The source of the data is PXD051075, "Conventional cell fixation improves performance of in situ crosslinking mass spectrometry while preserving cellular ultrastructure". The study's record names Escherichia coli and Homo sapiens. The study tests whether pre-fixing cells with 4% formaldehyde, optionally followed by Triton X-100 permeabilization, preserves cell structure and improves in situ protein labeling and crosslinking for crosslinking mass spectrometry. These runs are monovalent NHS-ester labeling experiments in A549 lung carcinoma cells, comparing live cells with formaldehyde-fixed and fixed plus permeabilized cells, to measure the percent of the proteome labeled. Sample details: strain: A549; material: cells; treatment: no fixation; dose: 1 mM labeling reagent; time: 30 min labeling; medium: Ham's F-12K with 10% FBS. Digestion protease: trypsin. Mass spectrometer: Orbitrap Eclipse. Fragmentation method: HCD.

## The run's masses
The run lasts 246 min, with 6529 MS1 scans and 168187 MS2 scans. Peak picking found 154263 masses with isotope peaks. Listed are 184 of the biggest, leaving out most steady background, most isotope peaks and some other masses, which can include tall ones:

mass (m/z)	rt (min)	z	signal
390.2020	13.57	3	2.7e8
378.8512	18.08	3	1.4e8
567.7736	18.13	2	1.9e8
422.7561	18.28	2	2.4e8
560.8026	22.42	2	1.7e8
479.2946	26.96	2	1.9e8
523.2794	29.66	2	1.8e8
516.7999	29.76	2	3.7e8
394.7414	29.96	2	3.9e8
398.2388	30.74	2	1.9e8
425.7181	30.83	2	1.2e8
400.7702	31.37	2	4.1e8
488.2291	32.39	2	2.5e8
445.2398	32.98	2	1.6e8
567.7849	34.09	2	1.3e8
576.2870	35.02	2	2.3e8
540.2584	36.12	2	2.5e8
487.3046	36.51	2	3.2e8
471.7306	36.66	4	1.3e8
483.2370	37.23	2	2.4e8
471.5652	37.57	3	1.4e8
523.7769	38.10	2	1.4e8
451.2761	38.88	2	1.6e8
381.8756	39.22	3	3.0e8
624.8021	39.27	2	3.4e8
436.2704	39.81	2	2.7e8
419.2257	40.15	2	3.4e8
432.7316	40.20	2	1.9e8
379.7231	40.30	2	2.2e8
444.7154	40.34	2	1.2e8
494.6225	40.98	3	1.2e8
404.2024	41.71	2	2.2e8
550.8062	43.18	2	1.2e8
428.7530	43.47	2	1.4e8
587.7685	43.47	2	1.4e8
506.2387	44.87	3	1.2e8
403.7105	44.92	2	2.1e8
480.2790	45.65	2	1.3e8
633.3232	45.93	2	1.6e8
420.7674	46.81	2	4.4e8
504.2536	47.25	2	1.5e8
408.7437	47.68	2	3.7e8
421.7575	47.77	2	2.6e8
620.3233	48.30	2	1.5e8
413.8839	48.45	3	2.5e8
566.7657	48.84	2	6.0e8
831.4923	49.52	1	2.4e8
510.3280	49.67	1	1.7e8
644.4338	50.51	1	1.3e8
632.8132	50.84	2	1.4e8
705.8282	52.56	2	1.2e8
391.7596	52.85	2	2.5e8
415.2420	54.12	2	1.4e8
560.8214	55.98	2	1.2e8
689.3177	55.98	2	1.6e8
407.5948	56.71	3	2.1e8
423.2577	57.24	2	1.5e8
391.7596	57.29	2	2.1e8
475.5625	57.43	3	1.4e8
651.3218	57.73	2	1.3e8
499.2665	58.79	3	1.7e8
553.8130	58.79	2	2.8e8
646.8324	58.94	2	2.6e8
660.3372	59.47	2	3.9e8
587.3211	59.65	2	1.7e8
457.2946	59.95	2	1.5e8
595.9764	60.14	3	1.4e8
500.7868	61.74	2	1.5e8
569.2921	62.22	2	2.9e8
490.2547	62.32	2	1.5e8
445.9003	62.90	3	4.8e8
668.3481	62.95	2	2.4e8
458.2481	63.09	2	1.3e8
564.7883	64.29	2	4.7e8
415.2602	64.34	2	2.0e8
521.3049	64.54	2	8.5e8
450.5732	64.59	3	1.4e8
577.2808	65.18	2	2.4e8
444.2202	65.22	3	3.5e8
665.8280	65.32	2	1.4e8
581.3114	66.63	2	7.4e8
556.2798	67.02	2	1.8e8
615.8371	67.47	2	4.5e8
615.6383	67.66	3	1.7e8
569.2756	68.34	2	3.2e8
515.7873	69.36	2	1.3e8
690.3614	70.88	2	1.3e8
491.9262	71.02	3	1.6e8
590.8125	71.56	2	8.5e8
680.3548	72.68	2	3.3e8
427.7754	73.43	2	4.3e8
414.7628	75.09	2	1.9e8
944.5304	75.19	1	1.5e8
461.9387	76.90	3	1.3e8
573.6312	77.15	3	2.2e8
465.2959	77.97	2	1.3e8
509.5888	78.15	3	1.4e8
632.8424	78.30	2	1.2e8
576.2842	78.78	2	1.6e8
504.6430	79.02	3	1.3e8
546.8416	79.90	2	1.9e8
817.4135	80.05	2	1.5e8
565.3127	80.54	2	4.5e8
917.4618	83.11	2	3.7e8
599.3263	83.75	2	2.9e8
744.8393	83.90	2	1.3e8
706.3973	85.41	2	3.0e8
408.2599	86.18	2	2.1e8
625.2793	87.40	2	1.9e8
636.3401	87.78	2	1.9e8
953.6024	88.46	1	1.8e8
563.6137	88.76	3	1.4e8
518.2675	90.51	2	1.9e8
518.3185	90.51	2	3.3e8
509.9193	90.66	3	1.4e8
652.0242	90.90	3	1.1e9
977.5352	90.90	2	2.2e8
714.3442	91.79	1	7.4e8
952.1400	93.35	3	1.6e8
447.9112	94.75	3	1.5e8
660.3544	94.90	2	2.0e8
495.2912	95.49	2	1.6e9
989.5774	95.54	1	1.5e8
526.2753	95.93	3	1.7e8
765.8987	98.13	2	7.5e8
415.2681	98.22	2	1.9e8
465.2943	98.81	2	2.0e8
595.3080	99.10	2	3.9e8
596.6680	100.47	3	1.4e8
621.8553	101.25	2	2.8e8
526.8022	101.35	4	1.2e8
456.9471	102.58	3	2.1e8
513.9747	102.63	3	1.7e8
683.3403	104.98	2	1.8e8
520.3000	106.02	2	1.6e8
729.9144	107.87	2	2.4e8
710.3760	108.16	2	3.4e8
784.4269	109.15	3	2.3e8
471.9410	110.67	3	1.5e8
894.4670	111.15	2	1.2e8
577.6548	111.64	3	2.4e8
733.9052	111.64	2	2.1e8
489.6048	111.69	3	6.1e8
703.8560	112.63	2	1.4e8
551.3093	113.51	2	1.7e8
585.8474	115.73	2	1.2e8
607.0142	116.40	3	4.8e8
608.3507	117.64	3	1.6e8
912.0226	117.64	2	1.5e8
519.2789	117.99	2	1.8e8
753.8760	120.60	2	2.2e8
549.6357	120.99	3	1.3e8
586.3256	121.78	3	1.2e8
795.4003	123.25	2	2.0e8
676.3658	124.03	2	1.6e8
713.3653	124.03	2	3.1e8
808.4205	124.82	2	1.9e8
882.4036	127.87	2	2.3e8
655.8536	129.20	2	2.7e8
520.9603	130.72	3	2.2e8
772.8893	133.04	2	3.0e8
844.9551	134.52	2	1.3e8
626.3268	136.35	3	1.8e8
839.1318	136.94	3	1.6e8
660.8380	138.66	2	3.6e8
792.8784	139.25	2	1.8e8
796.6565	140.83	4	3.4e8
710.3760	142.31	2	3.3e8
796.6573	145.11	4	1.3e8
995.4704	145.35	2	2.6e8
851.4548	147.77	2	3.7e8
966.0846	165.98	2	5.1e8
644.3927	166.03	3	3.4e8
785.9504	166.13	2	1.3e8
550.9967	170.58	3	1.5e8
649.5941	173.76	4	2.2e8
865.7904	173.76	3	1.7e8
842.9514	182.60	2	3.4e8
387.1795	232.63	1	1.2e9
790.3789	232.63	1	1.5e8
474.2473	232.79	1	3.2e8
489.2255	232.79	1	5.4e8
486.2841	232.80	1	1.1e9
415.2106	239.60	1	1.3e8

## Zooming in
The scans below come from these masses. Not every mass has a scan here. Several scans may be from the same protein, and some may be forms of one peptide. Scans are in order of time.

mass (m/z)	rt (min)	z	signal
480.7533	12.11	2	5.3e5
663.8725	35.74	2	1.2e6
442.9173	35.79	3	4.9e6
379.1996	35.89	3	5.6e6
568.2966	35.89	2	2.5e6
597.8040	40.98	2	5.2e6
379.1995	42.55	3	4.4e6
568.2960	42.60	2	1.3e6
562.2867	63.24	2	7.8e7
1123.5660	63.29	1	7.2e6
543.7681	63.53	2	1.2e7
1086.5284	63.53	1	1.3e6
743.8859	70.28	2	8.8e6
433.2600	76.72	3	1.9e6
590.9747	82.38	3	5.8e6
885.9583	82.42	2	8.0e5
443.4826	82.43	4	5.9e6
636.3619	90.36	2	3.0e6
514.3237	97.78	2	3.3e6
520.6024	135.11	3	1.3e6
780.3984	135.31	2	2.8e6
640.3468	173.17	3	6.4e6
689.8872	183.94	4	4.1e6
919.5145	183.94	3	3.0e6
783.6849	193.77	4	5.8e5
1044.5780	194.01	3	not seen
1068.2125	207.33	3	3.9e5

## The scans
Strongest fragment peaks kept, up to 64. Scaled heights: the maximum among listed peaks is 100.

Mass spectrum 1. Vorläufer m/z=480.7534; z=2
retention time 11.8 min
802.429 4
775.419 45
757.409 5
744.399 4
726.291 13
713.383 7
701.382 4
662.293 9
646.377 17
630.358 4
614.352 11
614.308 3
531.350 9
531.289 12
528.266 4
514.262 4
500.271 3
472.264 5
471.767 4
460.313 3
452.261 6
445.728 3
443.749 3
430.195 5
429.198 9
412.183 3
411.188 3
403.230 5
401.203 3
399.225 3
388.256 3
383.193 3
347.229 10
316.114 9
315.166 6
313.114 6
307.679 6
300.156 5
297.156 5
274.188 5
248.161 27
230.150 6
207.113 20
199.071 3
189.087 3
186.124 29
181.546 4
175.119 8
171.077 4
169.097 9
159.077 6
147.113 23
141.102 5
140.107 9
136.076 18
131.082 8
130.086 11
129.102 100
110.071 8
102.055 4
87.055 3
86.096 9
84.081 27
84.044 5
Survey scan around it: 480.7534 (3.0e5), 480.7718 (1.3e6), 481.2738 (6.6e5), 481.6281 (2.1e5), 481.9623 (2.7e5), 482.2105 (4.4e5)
Peak labels: 84.044 E-18 immonium; 84.081 K-17 immonium; 102.055 E immonium; 129.102 y1-18; 130.086 y1-17; 131.082 a2; 147.113 y1; 159.077 b2; 307.679 y5^2; 388.256 y3; 500.271 y4-17; 614.352 y5; 701.382 y6; 802.429 y7
Match: SATSPEGK(+56.03)K (prob. 40%)

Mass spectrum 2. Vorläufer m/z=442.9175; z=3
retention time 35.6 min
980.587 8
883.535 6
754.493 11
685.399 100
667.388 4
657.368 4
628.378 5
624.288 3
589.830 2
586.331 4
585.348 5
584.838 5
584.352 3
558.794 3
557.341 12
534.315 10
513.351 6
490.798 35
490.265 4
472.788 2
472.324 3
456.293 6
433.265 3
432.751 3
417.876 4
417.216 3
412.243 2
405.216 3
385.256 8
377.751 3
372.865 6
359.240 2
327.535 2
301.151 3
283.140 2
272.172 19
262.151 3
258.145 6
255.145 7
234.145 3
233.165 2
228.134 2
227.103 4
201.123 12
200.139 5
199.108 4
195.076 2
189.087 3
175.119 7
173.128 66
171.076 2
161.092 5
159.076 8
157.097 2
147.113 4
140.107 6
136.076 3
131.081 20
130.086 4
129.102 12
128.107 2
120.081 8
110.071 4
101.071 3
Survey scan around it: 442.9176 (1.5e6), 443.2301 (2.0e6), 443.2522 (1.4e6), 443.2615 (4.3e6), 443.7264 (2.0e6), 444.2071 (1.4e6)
Peak labels: 131.081 a2; 159.076 b2; 175.119 y1; 255.145 y2-17; 272.172 y2; 377.751 y6^2; 385.256 y3; 433.265 y7-18^2; 490.798 y8^2; 513.351 y4; 534.315 y9^2; 584.838 y10^2; 754.493 y6; 883.535 y7; 980.587 y8
Match: SATSPEGK(+56.03)KLPR (prob. 85%)

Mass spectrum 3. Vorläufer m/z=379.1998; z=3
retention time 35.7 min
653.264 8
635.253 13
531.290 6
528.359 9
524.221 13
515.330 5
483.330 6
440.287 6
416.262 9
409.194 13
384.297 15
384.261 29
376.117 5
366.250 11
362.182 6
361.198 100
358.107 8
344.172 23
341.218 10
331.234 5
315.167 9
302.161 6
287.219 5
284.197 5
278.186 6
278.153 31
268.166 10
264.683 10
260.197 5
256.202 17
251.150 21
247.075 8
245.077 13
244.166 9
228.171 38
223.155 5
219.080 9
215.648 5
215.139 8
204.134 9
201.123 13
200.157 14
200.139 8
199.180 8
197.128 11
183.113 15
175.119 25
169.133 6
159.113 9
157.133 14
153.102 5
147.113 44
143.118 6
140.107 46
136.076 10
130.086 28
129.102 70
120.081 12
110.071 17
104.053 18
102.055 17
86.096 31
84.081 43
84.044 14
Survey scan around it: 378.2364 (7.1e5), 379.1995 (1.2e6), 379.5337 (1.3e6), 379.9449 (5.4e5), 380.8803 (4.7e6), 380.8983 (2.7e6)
Peak labels: 84.044 E-18 immonium; 84.081 K-17 immonium; 102.055 E immonium; 104.053 M immonium; 129.102 y1-18; 130.086 y1-17; 147.113 y1; 183.113 b2-17; 200.139 b2; 278.153 y2; 358.107 internal EDM-18; 366.250 b3-18; 376.117 internal EDM; 384.261 b3; 409.194 y3; 483.330 b4; 524.221 y4; 635.253 y5-18; 653.264 y5
Match: AKK(+56.03)VEDMMK (prob. 90%)

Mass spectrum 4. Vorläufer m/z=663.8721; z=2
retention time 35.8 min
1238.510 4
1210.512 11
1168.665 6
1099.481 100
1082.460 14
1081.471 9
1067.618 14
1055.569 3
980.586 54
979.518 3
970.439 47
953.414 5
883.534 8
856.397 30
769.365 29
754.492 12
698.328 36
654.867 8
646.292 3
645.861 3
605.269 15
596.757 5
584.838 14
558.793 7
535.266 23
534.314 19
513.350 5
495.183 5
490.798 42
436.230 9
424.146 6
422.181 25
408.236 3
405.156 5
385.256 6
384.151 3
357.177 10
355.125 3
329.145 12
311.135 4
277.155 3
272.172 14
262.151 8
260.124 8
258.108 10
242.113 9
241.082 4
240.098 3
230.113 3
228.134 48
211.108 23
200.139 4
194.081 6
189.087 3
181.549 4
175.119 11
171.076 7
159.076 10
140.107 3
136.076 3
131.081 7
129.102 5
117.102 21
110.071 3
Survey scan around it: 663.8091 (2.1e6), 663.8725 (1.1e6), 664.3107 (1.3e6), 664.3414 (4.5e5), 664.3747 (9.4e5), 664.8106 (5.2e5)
The same neutral mass as scan 2, at another charge and at about the same time. Recurring here: that scan's y3, y4, y6, y7, y8, y8^2, y9^2 and y10^2.
Peak labels: 131.081 a2; 159.076 b2; 175.119 y1; 242.113 b3-18; 260.124 b3; 272.172 y2; 329.145 b4-18; 357.177 internal ATSP; 385.256 y3; 490.798 y8^2; 513.350 y4; 534.314 y9^2; 584.838 y10^2; 654.867 precursor-18^2; 754.492 y6; 883.534 y7; 980.586 y8; 1055.569 b10; 1067.618 y9; 1168.665 y10
Match: SATSPEGK(+56.03)KLPR (prob. 85%)

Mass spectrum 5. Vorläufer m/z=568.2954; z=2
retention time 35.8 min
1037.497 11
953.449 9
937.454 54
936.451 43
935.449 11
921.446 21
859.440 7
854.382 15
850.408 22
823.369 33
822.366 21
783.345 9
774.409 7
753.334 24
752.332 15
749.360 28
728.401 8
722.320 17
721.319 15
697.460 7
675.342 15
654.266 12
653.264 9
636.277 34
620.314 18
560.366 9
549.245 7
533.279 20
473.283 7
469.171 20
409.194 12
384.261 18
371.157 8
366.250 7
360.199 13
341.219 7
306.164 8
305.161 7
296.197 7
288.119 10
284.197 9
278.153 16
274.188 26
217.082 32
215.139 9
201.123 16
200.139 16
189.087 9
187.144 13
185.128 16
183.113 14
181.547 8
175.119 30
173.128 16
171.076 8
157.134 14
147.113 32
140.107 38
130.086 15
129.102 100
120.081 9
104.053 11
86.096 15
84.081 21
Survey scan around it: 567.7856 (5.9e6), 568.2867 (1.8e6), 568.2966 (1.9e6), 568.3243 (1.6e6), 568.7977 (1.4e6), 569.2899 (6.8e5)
Same neutral mass as scan 3, in a different charge state and at about the same time. The peaks in common include that scan's b2, b3, y1, y2, y3 and y5.
Peak labels: 84.081 K-17 immonium; 104.053 M immonium; 129.102 y1-18; 130.086 y1-17; 147.113 y1; 183.113 b2-17; 200.139 b2; 278.153 y2; 366.250 b3-18; 384.261 b3; 409.194 y3; 653.264 y5; 752.332 y6; 936.451 y7
Match: AKK(+56.03)VEDMMK (prob. 90%)

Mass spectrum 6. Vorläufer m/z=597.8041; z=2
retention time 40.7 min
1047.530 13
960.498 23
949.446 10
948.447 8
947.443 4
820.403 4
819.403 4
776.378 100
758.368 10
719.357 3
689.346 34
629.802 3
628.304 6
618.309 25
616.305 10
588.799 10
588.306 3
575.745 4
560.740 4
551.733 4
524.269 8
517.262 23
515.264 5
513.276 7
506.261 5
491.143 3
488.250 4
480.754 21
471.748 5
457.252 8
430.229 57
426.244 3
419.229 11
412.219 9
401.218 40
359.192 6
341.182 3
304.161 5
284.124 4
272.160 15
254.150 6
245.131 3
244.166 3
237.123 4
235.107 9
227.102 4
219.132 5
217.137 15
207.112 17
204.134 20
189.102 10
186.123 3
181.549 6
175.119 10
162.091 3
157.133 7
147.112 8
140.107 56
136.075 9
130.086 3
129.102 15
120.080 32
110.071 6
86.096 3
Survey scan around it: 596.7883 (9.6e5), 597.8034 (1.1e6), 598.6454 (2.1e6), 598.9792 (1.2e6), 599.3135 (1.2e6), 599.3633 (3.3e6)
Peak labels: 120.080 F immonium; 129.102 y1-18; 130.086 y1-17; 147.112 y1; 186.123 y2-18; 204.134 y2; 207.112 a2; 227.102 internal PE; 235.107 b2; 244.166 internal SK(+56.03)-28; 254.150 internal SK(+56.03)-18; 272.160 internal SK(+56.03); 284.124 internal PEG; 341.182 internal SK(+56.03)S-18; 359.192 internal SK(+56.03)S; 401.218 b3-18; 412.219 y4-18; 419.229 b3; 430.229 y4; 471.748 y9-18^2; 480.754 y9^2; 488.250 b4-18; 506.261 b4; 515.264 y10-18^2; 517.262 y5; 524.269 y10^2; 588.799 precursor-18^2; 618.309 y6; 689.346 y7; 758.368 y8-18; 776.378 y8; 960.498 y9; 1047.530 y10
Match: FSK(+56.03)SATSPEGK (prob. 90%)

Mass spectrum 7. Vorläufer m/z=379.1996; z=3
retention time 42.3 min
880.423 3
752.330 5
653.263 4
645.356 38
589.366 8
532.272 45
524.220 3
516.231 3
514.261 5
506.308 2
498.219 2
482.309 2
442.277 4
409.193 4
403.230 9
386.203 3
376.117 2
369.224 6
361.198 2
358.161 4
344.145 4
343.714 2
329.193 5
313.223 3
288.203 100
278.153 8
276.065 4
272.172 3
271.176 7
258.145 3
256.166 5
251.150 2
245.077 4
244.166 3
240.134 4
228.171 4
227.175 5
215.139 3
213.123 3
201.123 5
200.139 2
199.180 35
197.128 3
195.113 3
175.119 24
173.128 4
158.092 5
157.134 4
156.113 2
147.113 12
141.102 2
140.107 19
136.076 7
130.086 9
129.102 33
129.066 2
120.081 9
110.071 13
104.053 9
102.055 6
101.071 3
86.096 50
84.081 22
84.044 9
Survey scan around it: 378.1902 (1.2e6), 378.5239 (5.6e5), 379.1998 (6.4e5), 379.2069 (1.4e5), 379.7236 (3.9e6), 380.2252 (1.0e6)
Peak labels: 84.044 E-18 immonium; 84.081 K-17 immonium; 102.055 E immonium; 104.053 M immonium; 129.102 y1-18; 130.086 y1-17; 147.113 y1; 228.171 a2; 256.166 b2; 278.153 y2; 409.193 y3; 524.220 y4; 653.263 y5; 752.330 y6; 880.423 y7
Match: AK(+56.03)KVEDMMK (prob. 35%)

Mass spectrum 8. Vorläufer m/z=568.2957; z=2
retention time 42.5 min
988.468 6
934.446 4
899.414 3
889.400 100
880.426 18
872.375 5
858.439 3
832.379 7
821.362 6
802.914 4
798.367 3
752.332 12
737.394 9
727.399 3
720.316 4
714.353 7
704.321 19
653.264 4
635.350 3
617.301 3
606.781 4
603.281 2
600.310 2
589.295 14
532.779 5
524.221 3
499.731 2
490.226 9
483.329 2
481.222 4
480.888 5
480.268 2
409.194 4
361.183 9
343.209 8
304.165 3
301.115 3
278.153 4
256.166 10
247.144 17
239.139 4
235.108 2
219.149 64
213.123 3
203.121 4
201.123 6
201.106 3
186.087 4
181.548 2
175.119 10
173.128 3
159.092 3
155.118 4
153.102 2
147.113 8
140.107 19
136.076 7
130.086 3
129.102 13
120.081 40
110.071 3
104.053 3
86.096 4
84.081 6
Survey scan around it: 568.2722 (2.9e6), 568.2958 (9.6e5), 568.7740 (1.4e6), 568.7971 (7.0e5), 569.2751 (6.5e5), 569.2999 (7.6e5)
The same precursor as scan 5, but 7 min later. A modification may sit on another residue here, which would move the fragments between the two sites. The peaks in common include that scan's y1, y2, y3, y5 and y6.
Peak labels: 84.081 K-17 immonium; 104.053 M immonium; 129.102 y1-18; 130.086 y1-17; 147.113 y1; 239.139 b2-17; 256.166 b2; 278.153 y2; 409.194 y3; 483.329 b4; 524.221 y4; 532.779 y8^2; 653.264 y5; 727.399 b6; 752.332 y6; 858.439 b7; 880.426 y7
Match: AK(+56.03)KVEDMMK (prob. 90%)

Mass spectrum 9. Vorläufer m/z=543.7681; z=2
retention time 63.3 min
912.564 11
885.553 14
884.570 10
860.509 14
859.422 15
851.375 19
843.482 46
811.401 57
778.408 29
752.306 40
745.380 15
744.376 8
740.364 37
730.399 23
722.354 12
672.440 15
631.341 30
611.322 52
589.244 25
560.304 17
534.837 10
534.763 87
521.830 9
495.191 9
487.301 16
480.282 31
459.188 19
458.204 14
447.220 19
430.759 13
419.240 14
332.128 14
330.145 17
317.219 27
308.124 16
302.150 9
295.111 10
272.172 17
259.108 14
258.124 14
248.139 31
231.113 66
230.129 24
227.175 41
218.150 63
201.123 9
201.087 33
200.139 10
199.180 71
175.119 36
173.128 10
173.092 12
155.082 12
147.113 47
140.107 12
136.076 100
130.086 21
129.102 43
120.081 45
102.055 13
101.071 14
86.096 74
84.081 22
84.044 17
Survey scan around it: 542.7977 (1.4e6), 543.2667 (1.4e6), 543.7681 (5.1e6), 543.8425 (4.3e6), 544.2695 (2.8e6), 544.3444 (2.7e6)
Peak labels: 84.044 E-18 immonium; 84.081 K-17 immonium; 101.071 a1; 102.055 E immonium; 120.081 F immonium; 129.102 y1-18; 130.086 y1-17; 136.076 Y immonium; 147.113 y1; 173.092 internal AE-28; 200.139 y2-18; 201.087 internal AE; 201.123 y2-17; 218.150 y2; 248.139 a2; 258.124 b2-18; 259.108 b2-17; 295.111 internal MY; 317.219 y3; 330.145 b3-17; 332.128 internal AEM; 458.204 b4-18; 459.188 b4-17; 480.282 y4; 495.191 internal AEMY; 534.763 precursor-18^2; 589.244 b5-18; 611.322 y5; 722.354 y6-18; 740.364 y6; 752.306 b6-18; 811.401 y7; 851.375 b7-18
Match: QFAEMYVAK (prob. 99%)
Likely co-fragmented peptide: SGYFALGNEK (2+, m/z 543.27): 308.124 b3; 447.220 y4; 560.304 y5; 631.341 y6; 778.408 y7

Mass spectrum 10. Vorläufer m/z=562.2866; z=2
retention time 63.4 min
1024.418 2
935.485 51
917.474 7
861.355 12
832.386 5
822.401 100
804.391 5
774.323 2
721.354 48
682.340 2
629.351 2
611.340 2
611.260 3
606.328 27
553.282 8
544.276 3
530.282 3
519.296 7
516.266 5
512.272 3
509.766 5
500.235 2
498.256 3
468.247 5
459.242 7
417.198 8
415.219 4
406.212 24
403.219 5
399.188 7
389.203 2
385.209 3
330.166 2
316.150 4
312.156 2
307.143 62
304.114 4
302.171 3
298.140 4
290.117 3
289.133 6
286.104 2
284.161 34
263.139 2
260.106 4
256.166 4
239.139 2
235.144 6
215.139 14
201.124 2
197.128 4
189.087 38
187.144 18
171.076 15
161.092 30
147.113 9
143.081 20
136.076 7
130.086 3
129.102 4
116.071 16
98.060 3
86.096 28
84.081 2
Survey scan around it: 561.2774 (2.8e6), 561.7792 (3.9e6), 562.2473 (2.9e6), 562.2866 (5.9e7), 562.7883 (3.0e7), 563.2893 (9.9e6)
Peak labels: 84.081 K-17 immonium; 86.096 L/I immonium; 129.102 y1-18; 130.086 y1-17; 147.113 y1; 161.092 a2; 171.076 b2-18; 187.144 internal TL-28; 189.087 b2; 197.128 internal TL-18; 201.124 internal SL; 215.139 internal TL; 260.106 internal VC(+57.02); 284.161 b3-18; 286.104 internal TDS-18; 289.133 y2-18; 290.117 y2-17; 298.140 internal DSL-18; 302.171 b3; 304.114 internal TDS; 307.143 y2; 312.156 internal LTD-18; 316.150 internal DSL; 330.166 internal LTD; 385.209 b4-18; 403.219 b4; 406.212 y3; 415.219 internal DSLV; 417.198 internal LTDS; 459.242 y8-18^2; 468.247 y8^2; 500.235 b5-18; 509.766 y9-18^2; 519.296 y4; 553.282 precursor-18^2; 606.328 y5; 721.354 y6; 804.391 y7-18; 822.401 y7; 917.474 y8-18; 935.485 y8
Match: STLTDSLVC(+57.02)K (prob. 99%)

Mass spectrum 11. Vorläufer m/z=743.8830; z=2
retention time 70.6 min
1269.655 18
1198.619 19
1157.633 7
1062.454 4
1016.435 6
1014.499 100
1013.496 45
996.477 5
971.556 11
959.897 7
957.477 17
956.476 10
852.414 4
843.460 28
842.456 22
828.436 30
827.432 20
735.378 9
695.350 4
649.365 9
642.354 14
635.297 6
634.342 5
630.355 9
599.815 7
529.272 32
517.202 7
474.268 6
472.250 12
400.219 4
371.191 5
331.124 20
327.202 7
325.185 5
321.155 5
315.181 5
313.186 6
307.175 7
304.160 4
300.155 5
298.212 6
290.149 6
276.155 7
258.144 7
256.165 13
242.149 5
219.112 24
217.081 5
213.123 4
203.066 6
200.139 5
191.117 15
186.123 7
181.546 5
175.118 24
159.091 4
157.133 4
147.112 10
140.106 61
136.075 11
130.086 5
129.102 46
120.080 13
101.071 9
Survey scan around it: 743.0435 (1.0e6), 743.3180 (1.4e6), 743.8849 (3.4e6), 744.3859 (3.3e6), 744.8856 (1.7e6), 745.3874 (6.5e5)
Peak labels: 101.071 Q immonium; 120.080 F immonium; 175.118 y1; 191.117 a2; 219.112 b2; 290.149 b3; 304.160 y2; 313.186 internal AK(+56.03)G; 327.202 internal AAK(+56.03); 371.191 internal K(+56.03)GE; 472.250 y4; 474.268 b4; 529.272 y5; 642.354 y6; 827.432 y8; 956.476 y9; 996.477 y10-17; 1013.496 y10
Match: FAAK(+56.03)GEGQLGPAER (prob. 90%)

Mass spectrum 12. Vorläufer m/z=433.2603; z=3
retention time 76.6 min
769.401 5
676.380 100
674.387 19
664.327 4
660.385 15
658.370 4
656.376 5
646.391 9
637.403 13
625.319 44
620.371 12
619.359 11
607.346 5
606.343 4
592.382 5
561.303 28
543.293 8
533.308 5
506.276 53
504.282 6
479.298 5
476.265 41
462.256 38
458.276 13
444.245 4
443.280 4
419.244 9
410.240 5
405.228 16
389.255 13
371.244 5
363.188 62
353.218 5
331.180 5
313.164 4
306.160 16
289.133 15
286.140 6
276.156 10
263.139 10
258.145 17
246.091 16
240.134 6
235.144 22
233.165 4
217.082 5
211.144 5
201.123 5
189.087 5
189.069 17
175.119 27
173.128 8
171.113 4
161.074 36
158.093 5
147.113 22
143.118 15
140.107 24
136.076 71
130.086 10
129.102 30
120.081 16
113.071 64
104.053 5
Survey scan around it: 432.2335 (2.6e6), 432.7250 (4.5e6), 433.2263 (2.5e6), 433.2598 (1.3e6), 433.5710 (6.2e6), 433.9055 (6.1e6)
Peak labels: 104.053 M immonium; 158.093 y1-17; 175.119 y1; 289.133 y2-17; 306.160 y2; 405.228 y3; 476.265 y4; 620.371 b6-18; 660.385 y5
Match: EGKPLLK(+56.03)AVMR (prob. 40%)

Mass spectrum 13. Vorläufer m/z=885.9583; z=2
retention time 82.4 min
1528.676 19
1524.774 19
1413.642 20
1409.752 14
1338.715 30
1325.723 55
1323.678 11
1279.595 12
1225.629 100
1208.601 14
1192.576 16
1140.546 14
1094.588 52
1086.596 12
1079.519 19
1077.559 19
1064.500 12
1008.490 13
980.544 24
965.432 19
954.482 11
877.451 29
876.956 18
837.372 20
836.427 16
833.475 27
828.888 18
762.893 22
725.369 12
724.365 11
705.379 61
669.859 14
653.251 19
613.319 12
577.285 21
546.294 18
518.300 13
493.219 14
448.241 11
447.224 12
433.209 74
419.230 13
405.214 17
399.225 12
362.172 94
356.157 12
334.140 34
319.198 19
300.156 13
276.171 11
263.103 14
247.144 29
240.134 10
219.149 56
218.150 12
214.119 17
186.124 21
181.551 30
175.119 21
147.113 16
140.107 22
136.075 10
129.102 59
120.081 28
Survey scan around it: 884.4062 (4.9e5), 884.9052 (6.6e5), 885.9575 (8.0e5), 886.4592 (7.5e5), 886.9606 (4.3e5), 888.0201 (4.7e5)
Peak labels: 120.081 F immonium; 129.102 y1-18; 147.113 y1; 218.150 y2; 219.149 a2; 247.144 b2; 263.103 internal FD; 276.171 internal FK; 300.156 internal DAI; 319.198 y3; 334.140 internal FDA; 362.172 b3; 405.214 a4; 433.209 b4; 447.224 internal FDAI; 448.241 y4; 518.300 a5; 546.294 b5; 577.285 y5; 613.319 y10^2; 669.859 y11^2; 705.379 y6; 762.893 y13^2; 833.475 y7; 836.427 y14^2; 876.956 precursor-18^2; 877.451 precursor-17^2; 980.544 y8; 1077.559 y9-17; 1094.588 y9; 1208.601 y10-17; 1225.629 y10; 1323.678 b11; 1338.715 y11; 1409.752 y12; 1524.774 y13
Match: VFDAIMNFKKEETAK (prob. 99%)

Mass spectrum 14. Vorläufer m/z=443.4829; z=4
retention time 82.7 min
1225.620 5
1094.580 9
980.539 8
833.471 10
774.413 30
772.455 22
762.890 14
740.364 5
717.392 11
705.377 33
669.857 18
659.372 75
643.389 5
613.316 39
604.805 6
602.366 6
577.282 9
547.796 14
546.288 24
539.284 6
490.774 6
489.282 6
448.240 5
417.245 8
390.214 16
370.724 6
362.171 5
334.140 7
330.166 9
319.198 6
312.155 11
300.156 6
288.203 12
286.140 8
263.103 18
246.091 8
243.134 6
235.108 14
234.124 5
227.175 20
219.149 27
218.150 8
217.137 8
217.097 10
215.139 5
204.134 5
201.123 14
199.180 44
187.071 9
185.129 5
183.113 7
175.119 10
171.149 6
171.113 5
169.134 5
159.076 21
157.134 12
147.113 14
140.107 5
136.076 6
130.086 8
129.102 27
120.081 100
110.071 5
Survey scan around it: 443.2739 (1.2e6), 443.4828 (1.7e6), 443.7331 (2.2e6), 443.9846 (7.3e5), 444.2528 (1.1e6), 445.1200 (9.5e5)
Same neutral mass as scan 13, at another charge and at about the same time. The peaks in common include scan 13's y6, y7, y8, y9, y10, y10^2, y11^2 and y13^2.
Peak labels: 120.081 F immonium; 129.102 y1-18; 130.086 y1-17; 147.113 y1; 157.134 internal AI-28; 159.076 internal DA-28; 185.129 internal AI; 187.071 internal DA; 201.123 y2-17; 218.150 y2; 219.149 a2; 235.108 internal FD-28; 246.091 internal MN; 263.103 internal FD; 300.156 internal DAI; 319.198 y3; 334.140 internal FDA; 362.171 b3; 390.214 internal NFK; 417.245 y7^2; 448.240 y4; 490.774 y8^2; 539.284 y9-17^2; 546.288 b5; 547.796 y9^2; 577.282 y5; 604.805 y10-17^2; 613.316 y10^2; 669.857 y11^2; 705.377 y6; 762.890 y13^2; 833.471 y7; 980.539 y8; 1094.580 y9; 1225.620 y10
Match: VFDAIMNFKKEETAK (prob. 99%)

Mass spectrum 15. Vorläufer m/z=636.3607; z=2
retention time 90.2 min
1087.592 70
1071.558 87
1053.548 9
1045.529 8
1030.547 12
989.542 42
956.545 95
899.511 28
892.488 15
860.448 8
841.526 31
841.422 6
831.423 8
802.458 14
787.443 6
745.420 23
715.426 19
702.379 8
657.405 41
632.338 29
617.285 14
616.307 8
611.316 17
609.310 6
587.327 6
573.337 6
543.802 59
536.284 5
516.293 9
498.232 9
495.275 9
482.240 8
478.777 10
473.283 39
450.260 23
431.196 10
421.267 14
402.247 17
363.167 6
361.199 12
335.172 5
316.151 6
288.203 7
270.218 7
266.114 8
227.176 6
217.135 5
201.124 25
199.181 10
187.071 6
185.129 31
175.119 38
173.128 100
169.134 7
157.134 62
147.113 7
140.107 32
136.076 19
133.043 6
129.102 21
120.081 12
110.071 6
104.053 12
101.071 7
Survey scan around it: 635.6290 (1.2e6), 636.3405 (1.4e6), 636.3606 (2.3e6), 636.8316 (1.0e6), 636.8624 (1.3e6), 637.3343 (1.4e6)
Peak labels: 104.053 M immonium; 157.134 a2; 175.119 y1; 185.129 b2; 288.203 y2; 402.247 y3; 421.267 y6^2; 431.196 b4; 473.283 y4; 478.777 y7^2; 657.405 y5; 841.526 y6; 956.545 y7; 1087.592 y8
Match: AIMDK(+56.03)K(+56.03)ANIR (prob. 90%)

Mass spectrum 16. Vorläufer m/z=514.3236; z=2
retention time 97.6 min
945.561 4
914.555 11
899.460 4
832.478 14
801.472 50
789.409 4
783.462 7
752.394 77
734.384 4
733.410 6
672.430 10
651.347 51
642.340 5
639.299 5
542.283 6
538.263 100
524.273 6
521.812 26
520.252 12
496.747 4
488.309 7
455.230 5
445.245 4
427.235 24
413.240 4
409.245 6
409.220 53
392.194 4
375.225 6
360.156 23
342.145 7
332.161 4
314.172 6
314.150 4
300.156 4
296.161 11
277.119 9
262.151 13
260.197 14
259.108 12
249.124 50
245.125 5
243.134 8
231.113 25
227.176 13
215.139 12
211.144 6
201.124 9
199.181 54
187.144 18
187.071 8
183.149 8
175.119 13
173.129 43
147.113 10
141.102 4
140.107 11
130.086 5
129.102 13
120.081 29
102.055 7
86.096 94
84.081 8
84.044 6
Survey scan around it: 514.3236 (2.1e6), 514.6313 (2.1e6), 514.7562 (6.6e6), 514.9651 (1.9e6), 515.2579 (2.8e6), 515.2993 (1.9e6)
Peak labels: 84.044 E-18 immonium; 84.081 K-17 immonium; 86.096 L/I immonium; 102.055 E immonium; 129.102 y1-18; 130.086 y1-17; 147.113 y1; 199.181 a2; 227.176 b2; 260.197 y2; 375.225 y3; 413.240 internal K(+56.03)LD; 488.309 y4; 542.283 internal EK(+56.03)LD; 672.430 y5; 783.462 y6-18; 801.472 y6; 914.555 y7
Match: LIEK(+56.03)LDIK (prob. 90%)

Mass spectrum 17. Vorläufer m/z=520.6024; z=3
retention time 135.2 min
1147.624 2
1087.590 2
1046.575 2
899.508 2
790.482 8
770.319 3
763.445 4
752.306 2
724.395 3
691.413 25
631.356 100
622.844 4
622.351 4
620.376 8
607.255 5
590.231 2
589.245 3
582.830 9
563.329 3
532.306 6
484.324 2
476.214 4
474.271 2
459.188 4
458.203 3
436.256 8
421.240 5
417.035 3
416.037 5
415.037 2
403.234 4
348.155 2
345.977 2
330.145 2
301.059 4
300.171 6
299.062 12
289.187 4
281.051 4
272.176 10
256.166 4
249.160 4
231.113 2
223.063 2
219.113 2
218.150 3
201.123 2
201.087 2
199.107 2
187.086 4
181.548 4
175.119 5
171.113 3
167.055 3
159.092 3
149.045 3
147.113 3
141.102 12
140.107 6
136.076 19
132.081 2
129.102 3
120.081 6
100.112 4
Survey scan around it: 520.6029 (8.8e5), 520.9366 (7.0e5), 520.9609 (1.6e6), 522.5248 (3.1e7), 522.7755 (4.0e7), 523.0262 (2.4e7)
Against scan 9, the neutral mass is about 473.26 Da heavier. The peaks in common include that scan's y1 and y2. Shifted by that mass: scan 9's y3 to 790.482 (y7 here).
Peak labels: 120.081 F immonium; 129.102 y1-18; 136.076 Y immonium; 147.113 y1; 201.123 y2-17; 218.150 y2; 289.187 y3; 330.145 b3-17; 348.155 internal FAE; 403.234 internal AK(+56.03)F; 436.256 y4; 458.203 b4-18; 459.188 b4-17; 474.271 internal AK(+56.03)FA; 476.214 b4; 589.245 b5-18; 590.231 b5-17; 607.255 b5; 620.376 y5; 691.413 y6; 752.306 b6-18; 770.319 b6; 790.482 y7
Match: QFAEMYVAK(+56.03)FAAK (prob. 90%)

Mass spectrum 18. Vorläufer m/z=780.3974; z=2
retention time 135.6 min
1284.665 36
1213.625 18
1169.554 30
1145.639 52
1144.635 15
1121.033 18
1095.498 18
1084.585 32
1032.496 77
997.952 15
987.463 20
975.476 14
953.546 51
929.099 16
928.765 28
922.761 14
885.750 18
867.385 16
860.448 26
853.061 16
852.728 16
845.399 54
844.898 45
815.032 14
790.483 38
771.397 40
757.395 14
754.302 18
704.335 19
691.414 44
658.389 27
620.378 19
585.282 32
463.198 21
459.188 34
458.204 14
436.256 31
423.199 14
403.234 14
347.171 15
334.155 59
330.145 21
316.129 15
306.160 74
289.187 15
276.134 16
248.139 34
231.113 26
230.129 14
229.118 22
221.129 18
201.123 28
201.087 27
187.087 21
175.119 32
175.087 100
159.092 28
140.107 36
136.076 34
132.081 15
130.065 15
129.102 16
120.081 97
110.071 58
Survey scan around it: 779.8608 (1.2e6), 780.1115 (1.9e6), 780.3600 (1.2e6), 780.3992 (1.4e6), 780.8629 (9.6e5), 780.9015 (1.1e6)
The same neutral mass as scan 17, in a different charge state and at about the same time. The peaks in common include that scan's y3, y4, y5, y6 and y7.
Peak labels: 120.081 F immonium; 129.102 y1-18; 136.076 Y immonium; 201.123 y2-17; 248.139 a2; 276.134 b2; 289.187 y3; 330.145 b3-17; 347.171 b3; 403.234 internal AK(+56.03)F; 436.256 y4; 458.204 b4-18; 459.188 b4-17; 620.378 y5; 691.414 y6; 771.397 precursor-18^2; 790.483 y7; 953.546 y8; 1084.585 y9; 1213.625 y10; 1284.665 y11
Match: QFAEMYVAK(+56.03)FAAK (prob. 90%)

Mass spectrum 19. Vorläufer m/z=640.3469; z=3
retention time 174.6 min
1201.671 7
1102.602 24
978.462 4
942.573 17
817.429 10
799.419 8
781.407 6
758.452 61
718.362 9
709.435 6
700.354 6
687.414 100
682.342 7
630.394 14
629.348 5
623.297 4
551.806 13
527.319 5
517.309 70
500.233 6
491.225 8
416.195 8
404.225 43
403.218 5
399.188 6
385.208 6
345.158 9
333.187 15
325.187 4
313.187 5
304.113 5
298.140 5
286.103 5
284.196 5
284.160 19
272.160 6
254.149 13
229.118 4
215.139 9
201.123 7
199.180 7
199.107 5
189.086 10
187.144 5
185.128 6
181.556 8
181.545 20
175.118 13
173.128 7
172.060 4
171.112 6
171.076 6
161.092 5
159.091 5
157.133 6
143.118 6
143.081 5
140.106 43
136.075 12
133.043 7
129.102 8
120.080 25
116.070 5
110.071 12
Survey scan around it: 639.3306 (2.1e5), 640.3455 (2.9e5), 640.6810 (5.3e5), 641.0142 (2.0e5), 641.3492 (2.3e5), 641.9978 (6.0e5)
Against scan 10, this peptide measures about 795.46 Da heavier. Shared peaks include that scan's b2 and b4. Shifted by that mass: that scan's y1 to 942.573 (y9 here), y2 to 1102.602 (y10 here), y3 to 1201.671 (y11 here).
Peak labels: 133.043 C(cam) immonium; 143.118 internal GI-28; 157.133 internal IA-28; 161.092 a2; 171.076 b2-18; 171.112 internal GI; 173.128 internal SL-28; 175.118 y1; 185.128 internal IA; 187.144 internal TL-28; 189.086 b2; 201.123 internal SL; 215.139 internal TL; 254.149 internal IAS-18; 272.160 internal IAS; 284.160 b3-18; 284.196 internal GII; 286.103 internal TDS-18; 304.113 internal TDS; 313.187 internal K(+56.03)AG; 333.187 y3; 345.158 internal C(+57.02)K(+56.03); 385.208 b4-18; 403.218 b4; 404.225 y4; 416.195 internal C(+57.02)K(+56.03)A; 500.233 b5-18; 517.309 y5; 551.806 y10^2; 630.394 y6; 687.414 y7; 700.354 b7-18; 718.362 b7; 758.452 y8; 799.419 b8-18; 817.429 b8; 942.573 y9; 1102.602 y10; 1201.671 y11
Match: STLTDSLVC(+57.02)K(+56.03)AGIIASAR (prob. 90%)

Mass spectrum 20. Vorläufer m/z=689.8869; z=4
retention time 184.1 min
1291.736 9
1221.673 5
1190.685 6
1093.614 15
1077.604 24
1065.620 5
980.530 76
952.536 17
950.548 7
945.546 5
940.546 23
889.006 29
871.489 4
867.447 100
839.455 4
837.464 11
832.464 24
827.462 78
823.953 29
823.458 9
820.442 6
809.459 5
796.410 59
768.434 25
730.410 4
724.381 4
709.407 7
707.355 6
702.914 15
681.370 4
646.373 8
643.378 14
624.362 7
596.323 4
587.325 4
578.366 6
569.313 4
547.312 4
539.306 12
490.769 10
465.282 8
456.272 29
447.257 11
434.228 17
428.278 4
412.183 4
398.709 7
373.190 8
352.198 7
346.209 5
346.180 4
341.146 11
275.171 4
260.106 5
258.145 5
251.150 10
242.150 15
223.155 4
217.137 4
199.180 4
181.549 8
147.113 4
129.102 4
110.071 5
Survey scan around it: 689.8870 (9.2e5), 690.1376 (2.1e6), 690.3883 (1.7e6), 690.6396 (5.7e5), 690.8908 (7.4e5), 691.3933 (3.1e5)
Peak labels: 110.071 H immonium; 129.102 y1-18; 147.113 y1; 223.155 internal IH-28; 242.150 internal LQ; 251.150 internal IH; 258.145 y2-17; 260.106 internal QM; 275.171 y2; 341.146 internal PAGD; 346.180 internal MIT; 346.209 y3; 352.198 internal TIH; 373.190 internal LQM; 398.709 b7^2; 412.183 internal PAGDA; 428.278 a3; 434.228 b8^2; 447.257 y4; 456.272 b3; 465.282 internal ITIH; 490.769 b9^2; 539.306 y10^2; 547.312 b10^2; 624.362 b5; 643.378 y6; 646.373 y12^2; 702.914 y13^2; 730.410 y7; 768.434 y14^2; 796.410 b7; 809.459 y8-18; 823.458 y15-18^2; 823.953 y15-17^2; 827.462 y8; 832.464 y15^2; 839.455 a8; 867.447 b8; 889.006 y16^2; 940.546 y9; 945.546 y17^2; 952.536 a9; 980.530 b9; 1065.620 a10; 1077.604 y10; 1093.614 b10; 1190.685 y11; 1221.673 b11; 1291.736 y12
Match: RWLPAGDALLQMITIHLPSPVTAQK (prob. 99%)

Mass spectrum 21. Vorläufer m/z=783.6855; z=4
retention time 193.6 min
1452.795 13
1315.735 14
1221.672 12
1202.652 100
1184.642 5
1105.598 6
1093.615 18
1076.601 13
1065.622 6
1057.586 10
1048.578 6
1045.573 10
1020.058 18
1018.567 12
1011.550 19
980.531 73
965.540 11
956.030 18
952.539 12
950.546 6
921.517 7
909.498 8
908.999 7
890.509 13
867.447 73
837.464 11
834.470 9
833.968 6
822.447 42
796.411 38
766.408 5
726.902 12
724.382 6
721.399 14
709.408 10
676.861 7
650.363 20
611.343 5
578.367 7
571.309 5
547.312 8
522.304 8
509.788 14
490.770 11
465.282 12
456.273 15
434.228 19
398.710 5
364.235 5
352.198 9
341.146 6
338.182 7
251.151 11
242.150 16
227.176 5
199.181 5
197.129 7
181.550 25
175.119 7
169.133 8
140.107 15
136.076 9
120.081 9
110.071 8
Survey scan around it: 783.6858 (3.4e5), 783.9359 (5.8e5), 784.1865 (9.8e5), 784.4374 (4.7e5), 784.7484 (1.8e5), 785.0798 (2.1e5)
Against scan 20, this peptide measures about 375.19 Da heavier. The peaks in common include scan 20's b7^2, b8, b8^2, b9, b9^2, b10, b10^2 and b11. Moved by the same mass: that scan's y1 to 522.304 (y3 here), y2 to 650.363 (y4 here), y3 to 721.399 (y5 here), y4 to 822.447 (y6 here), y6 to 1018.567 (y8 here).
Peak labels: 110.071 H immonium; 136.076 Y immonium; 169.133 internal PV-28; 175.119 y1; 197.129 internal PV; 199.181 internal LL-28; 227.176 internal LL; 242.150 internal LQ; 251.151 internal IH; 338.182 y2; 341.146 internal PAGD; 352.198 internal TIH; 364.235 internal IHL; 398.710 b7^2; 434.228 b8^2; 456.273 b3; 465.282 internal ITIH; 490.770 b9^2; 509.788 y8^2; 522.304 y3; 547.312 b10^2; 611.343 b11^2; 650.363 y4; 676.861 b12^2; 721.399 y5; 726.902 y12^2; 796.411 b7; 822.447 y6; 833.968 y14^2; 834.470 y14^2 isotope; 867.447 b8; 890.509 y15^2; 908.999 b16^2; 909.498 b16^2 isotope; 921.517 y7; 952.539 a9; 956.030 y16^2; 965.540 b17^2; 980.531 b9; 1011.550 y17-17^2; 1018.567 y8; 1020.058 y17^2; 1048.578 b19-18^2; 1057.586 b19^2; 1065.622 a10; 1076.601 y18^2; 1093.615 b10; 1105.598 y9; 1184.642 y10-18; 1202.652 y10; 1221.672 b11; 1315.735 y11; 1452.795 y12
Match: RWLPAGDALLQMITIHLPSPVTAQK(+56.03)YR (prob. 90%)

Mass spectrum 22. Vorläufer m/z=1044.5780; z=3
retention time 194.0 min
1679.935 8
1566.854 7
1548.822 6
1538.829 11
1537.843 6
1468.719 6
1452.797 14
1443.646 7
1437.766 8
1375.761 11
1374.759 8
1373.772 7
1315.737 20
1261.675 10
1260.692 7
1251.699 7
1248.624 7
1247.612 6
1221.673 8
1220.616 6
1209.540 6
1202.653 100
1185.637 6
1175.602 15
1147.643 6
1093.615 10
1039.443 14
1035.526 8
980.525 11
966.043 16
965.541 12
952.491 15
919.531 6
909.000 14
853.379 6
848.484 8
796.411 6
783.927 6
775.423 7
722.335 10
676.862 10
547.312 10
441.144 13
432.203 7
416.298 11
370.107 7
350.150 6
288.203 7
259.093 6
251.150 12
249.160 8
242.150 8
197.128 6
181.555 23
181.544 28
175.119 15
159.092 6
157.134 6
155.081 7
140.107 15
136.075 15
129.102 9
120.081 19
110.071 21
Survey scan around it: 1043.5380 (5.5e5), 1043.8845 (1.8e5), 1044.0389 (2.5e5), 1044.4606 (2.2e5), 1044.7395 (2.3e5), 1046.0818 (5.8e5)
Peak labels: 110.071 H immonium; 136.075 Y immonium; 159.092 W immonium; 175.119 y1; 197.128 internal PV; 242.150 internal LQ; 251.150 internal IH; 547.312 b10^2; 676.862 b12^2; 783.927 b14^2; 796.411 b7; 909.000 b16^2; 965.541 b17^2; 966.043 b17^2 isotope; 980.525 b9; 1093.615 b10; 1185.637 y10-17; 1202.653 y10; 1221.673 b11; 1315.737 y11; 1452.797 y12; 1566.854 b14; 1679.935 b15
Match: RWLPAGDALLQMITIHLPSPVTAQK(+56.03)YR (prob. 40%)

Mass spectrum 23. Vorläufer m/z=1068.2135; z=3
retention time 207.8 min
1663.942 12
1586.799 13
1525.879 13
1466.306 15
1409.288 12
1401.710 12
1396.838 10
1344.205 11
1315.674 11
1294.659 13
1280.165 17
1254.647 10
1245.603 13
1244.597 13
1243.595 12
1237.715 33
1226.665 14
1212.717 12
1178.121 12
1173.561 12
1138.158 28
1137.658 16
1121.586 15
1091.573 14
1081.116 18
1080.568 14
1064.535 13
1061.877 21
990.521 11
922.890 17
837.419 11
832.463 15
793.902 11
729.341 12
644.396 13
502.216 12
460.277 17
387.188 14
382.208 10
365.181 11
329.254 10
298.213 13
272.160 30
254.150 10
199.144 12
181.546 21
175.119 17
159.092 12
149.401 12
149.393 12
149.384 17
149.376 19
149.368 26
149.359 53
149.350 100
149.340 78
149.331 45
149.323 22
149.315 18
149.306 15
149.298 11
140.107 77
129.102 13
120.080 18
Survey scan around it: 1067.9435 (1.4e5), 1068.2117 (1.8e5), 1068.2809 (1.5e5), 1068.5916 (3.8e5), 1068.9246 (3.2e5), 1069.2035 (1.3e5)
Peak labels: 120.080 F immonium; 175.119 y1; 382.208 b3-18; 1061.877 precursor-18^3; 1080.568 y10; 1121.586 y21^2; 1178.121 y22^2; 1280.165 y24^2; 1294.659 y12; 1315.674 y25^2; 1344.205 y26^2; 1401.710 y27^2
Match: QSK(+56.03)DGAGFLIN(+0.98)LIDSPGHVDFSSEVTAALR as its M+1 isotope (prob. 35%)

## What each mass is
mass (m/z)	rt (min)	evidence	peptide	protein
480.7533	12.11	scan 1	SATSPEGK(+56.03)K (only a guess)	EEF2, if the peptide is right
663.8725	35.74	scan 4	SATSPEGK(+56.03)KLPR	EEF2
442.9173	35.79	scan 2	SATSPEGK(+56.03)KLPR	EEF2
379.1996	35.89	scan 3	AKK(+56.03)VEDMMK	EEF2
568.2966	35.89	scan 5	AKK(+56.03)VEDMMK	EEF2
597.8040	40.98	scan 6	FSK(+56.03)SATSPEGK	EEF2
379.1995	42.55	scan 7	AK(+56.03)KVEDMMK (only a guess)	EEF2, if the peptide is right
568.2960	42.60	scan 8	AK(+56.03)KVEDMMK	EEF2
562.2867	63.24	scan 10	STLTDSLVC(+57.02)K	EEF2
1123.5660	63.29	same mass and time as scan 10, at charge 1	STLTDSLVC(+57.02)K	EEF2
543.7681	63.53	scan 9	QFAEMYVAK	EEF2
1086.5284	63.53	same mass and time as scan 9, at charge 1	QFAEMYVAK	EEF2
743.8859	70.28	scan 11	FAAK(+56.03)GEGQLGPAER	EEF2
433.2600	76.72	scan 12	EGKPLLK(+56.03)AVMR (only a guess)	EEF2, if the peptide is right
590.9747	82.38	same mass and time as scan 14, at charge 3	VFDAIMNFKKEETAK	EEF2
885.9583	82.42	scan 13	VFDAIMNFKKEETAK	EEF2
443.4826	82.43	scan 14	VFDAIMNFKKEETAK	EEF2
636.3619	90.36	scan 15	AIMDK(+56.03)K(+56.03)ANIR	EEF2
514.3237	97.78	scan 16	LIEK(+56.03)LDIK	EEF2
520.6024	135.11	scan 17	QFAEMYVAK(+56.03)FAAK	EEF2
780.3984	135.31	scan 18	QFAEMYVAK(+56.03)FAAK	EEF2
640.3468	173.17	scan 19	STLTDSLVC(+57.02)K(+56.03)AGIIASAR	EEF2
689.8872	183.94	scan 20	RWLPAGDALLQMITIHLPSPVTAQK	EEF2
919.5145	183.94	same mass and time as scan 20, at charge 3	RWLPAGDALLQMITIHLPSPVTAQK	EEF2
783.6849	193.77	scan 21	RWLPAGDALLQMITIHLPSPVTAQK(+56.03)YR	EEF2
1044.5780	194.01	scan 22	RWLPAGDALLQMITIHLPSPVTAQK(+56.03)YR (only a guess)	EEF2, if the peptide is right
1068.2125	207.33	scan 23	QSK(+56.03)DGAGFLIN(+0.98)LIDSPGHVDFSSEVTAALR as its M+1 isotope (only a guess)	EEF2, if the peptide is right

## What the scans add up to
- Scans 2, 3, 4, 5, 6, 8, 9, 10, 11, 13, 14, 15, 16, 17, 18, 19, 20 and 21: 13 peptides of Elongation factor 2 (EEF2, P13639). These scans cover residues 11-20, 33-50, 227-258, 273-287, 300-322 and 342-368 of its 858 residues. Scans 1, 7, 12, 22 and 23 may belong here too.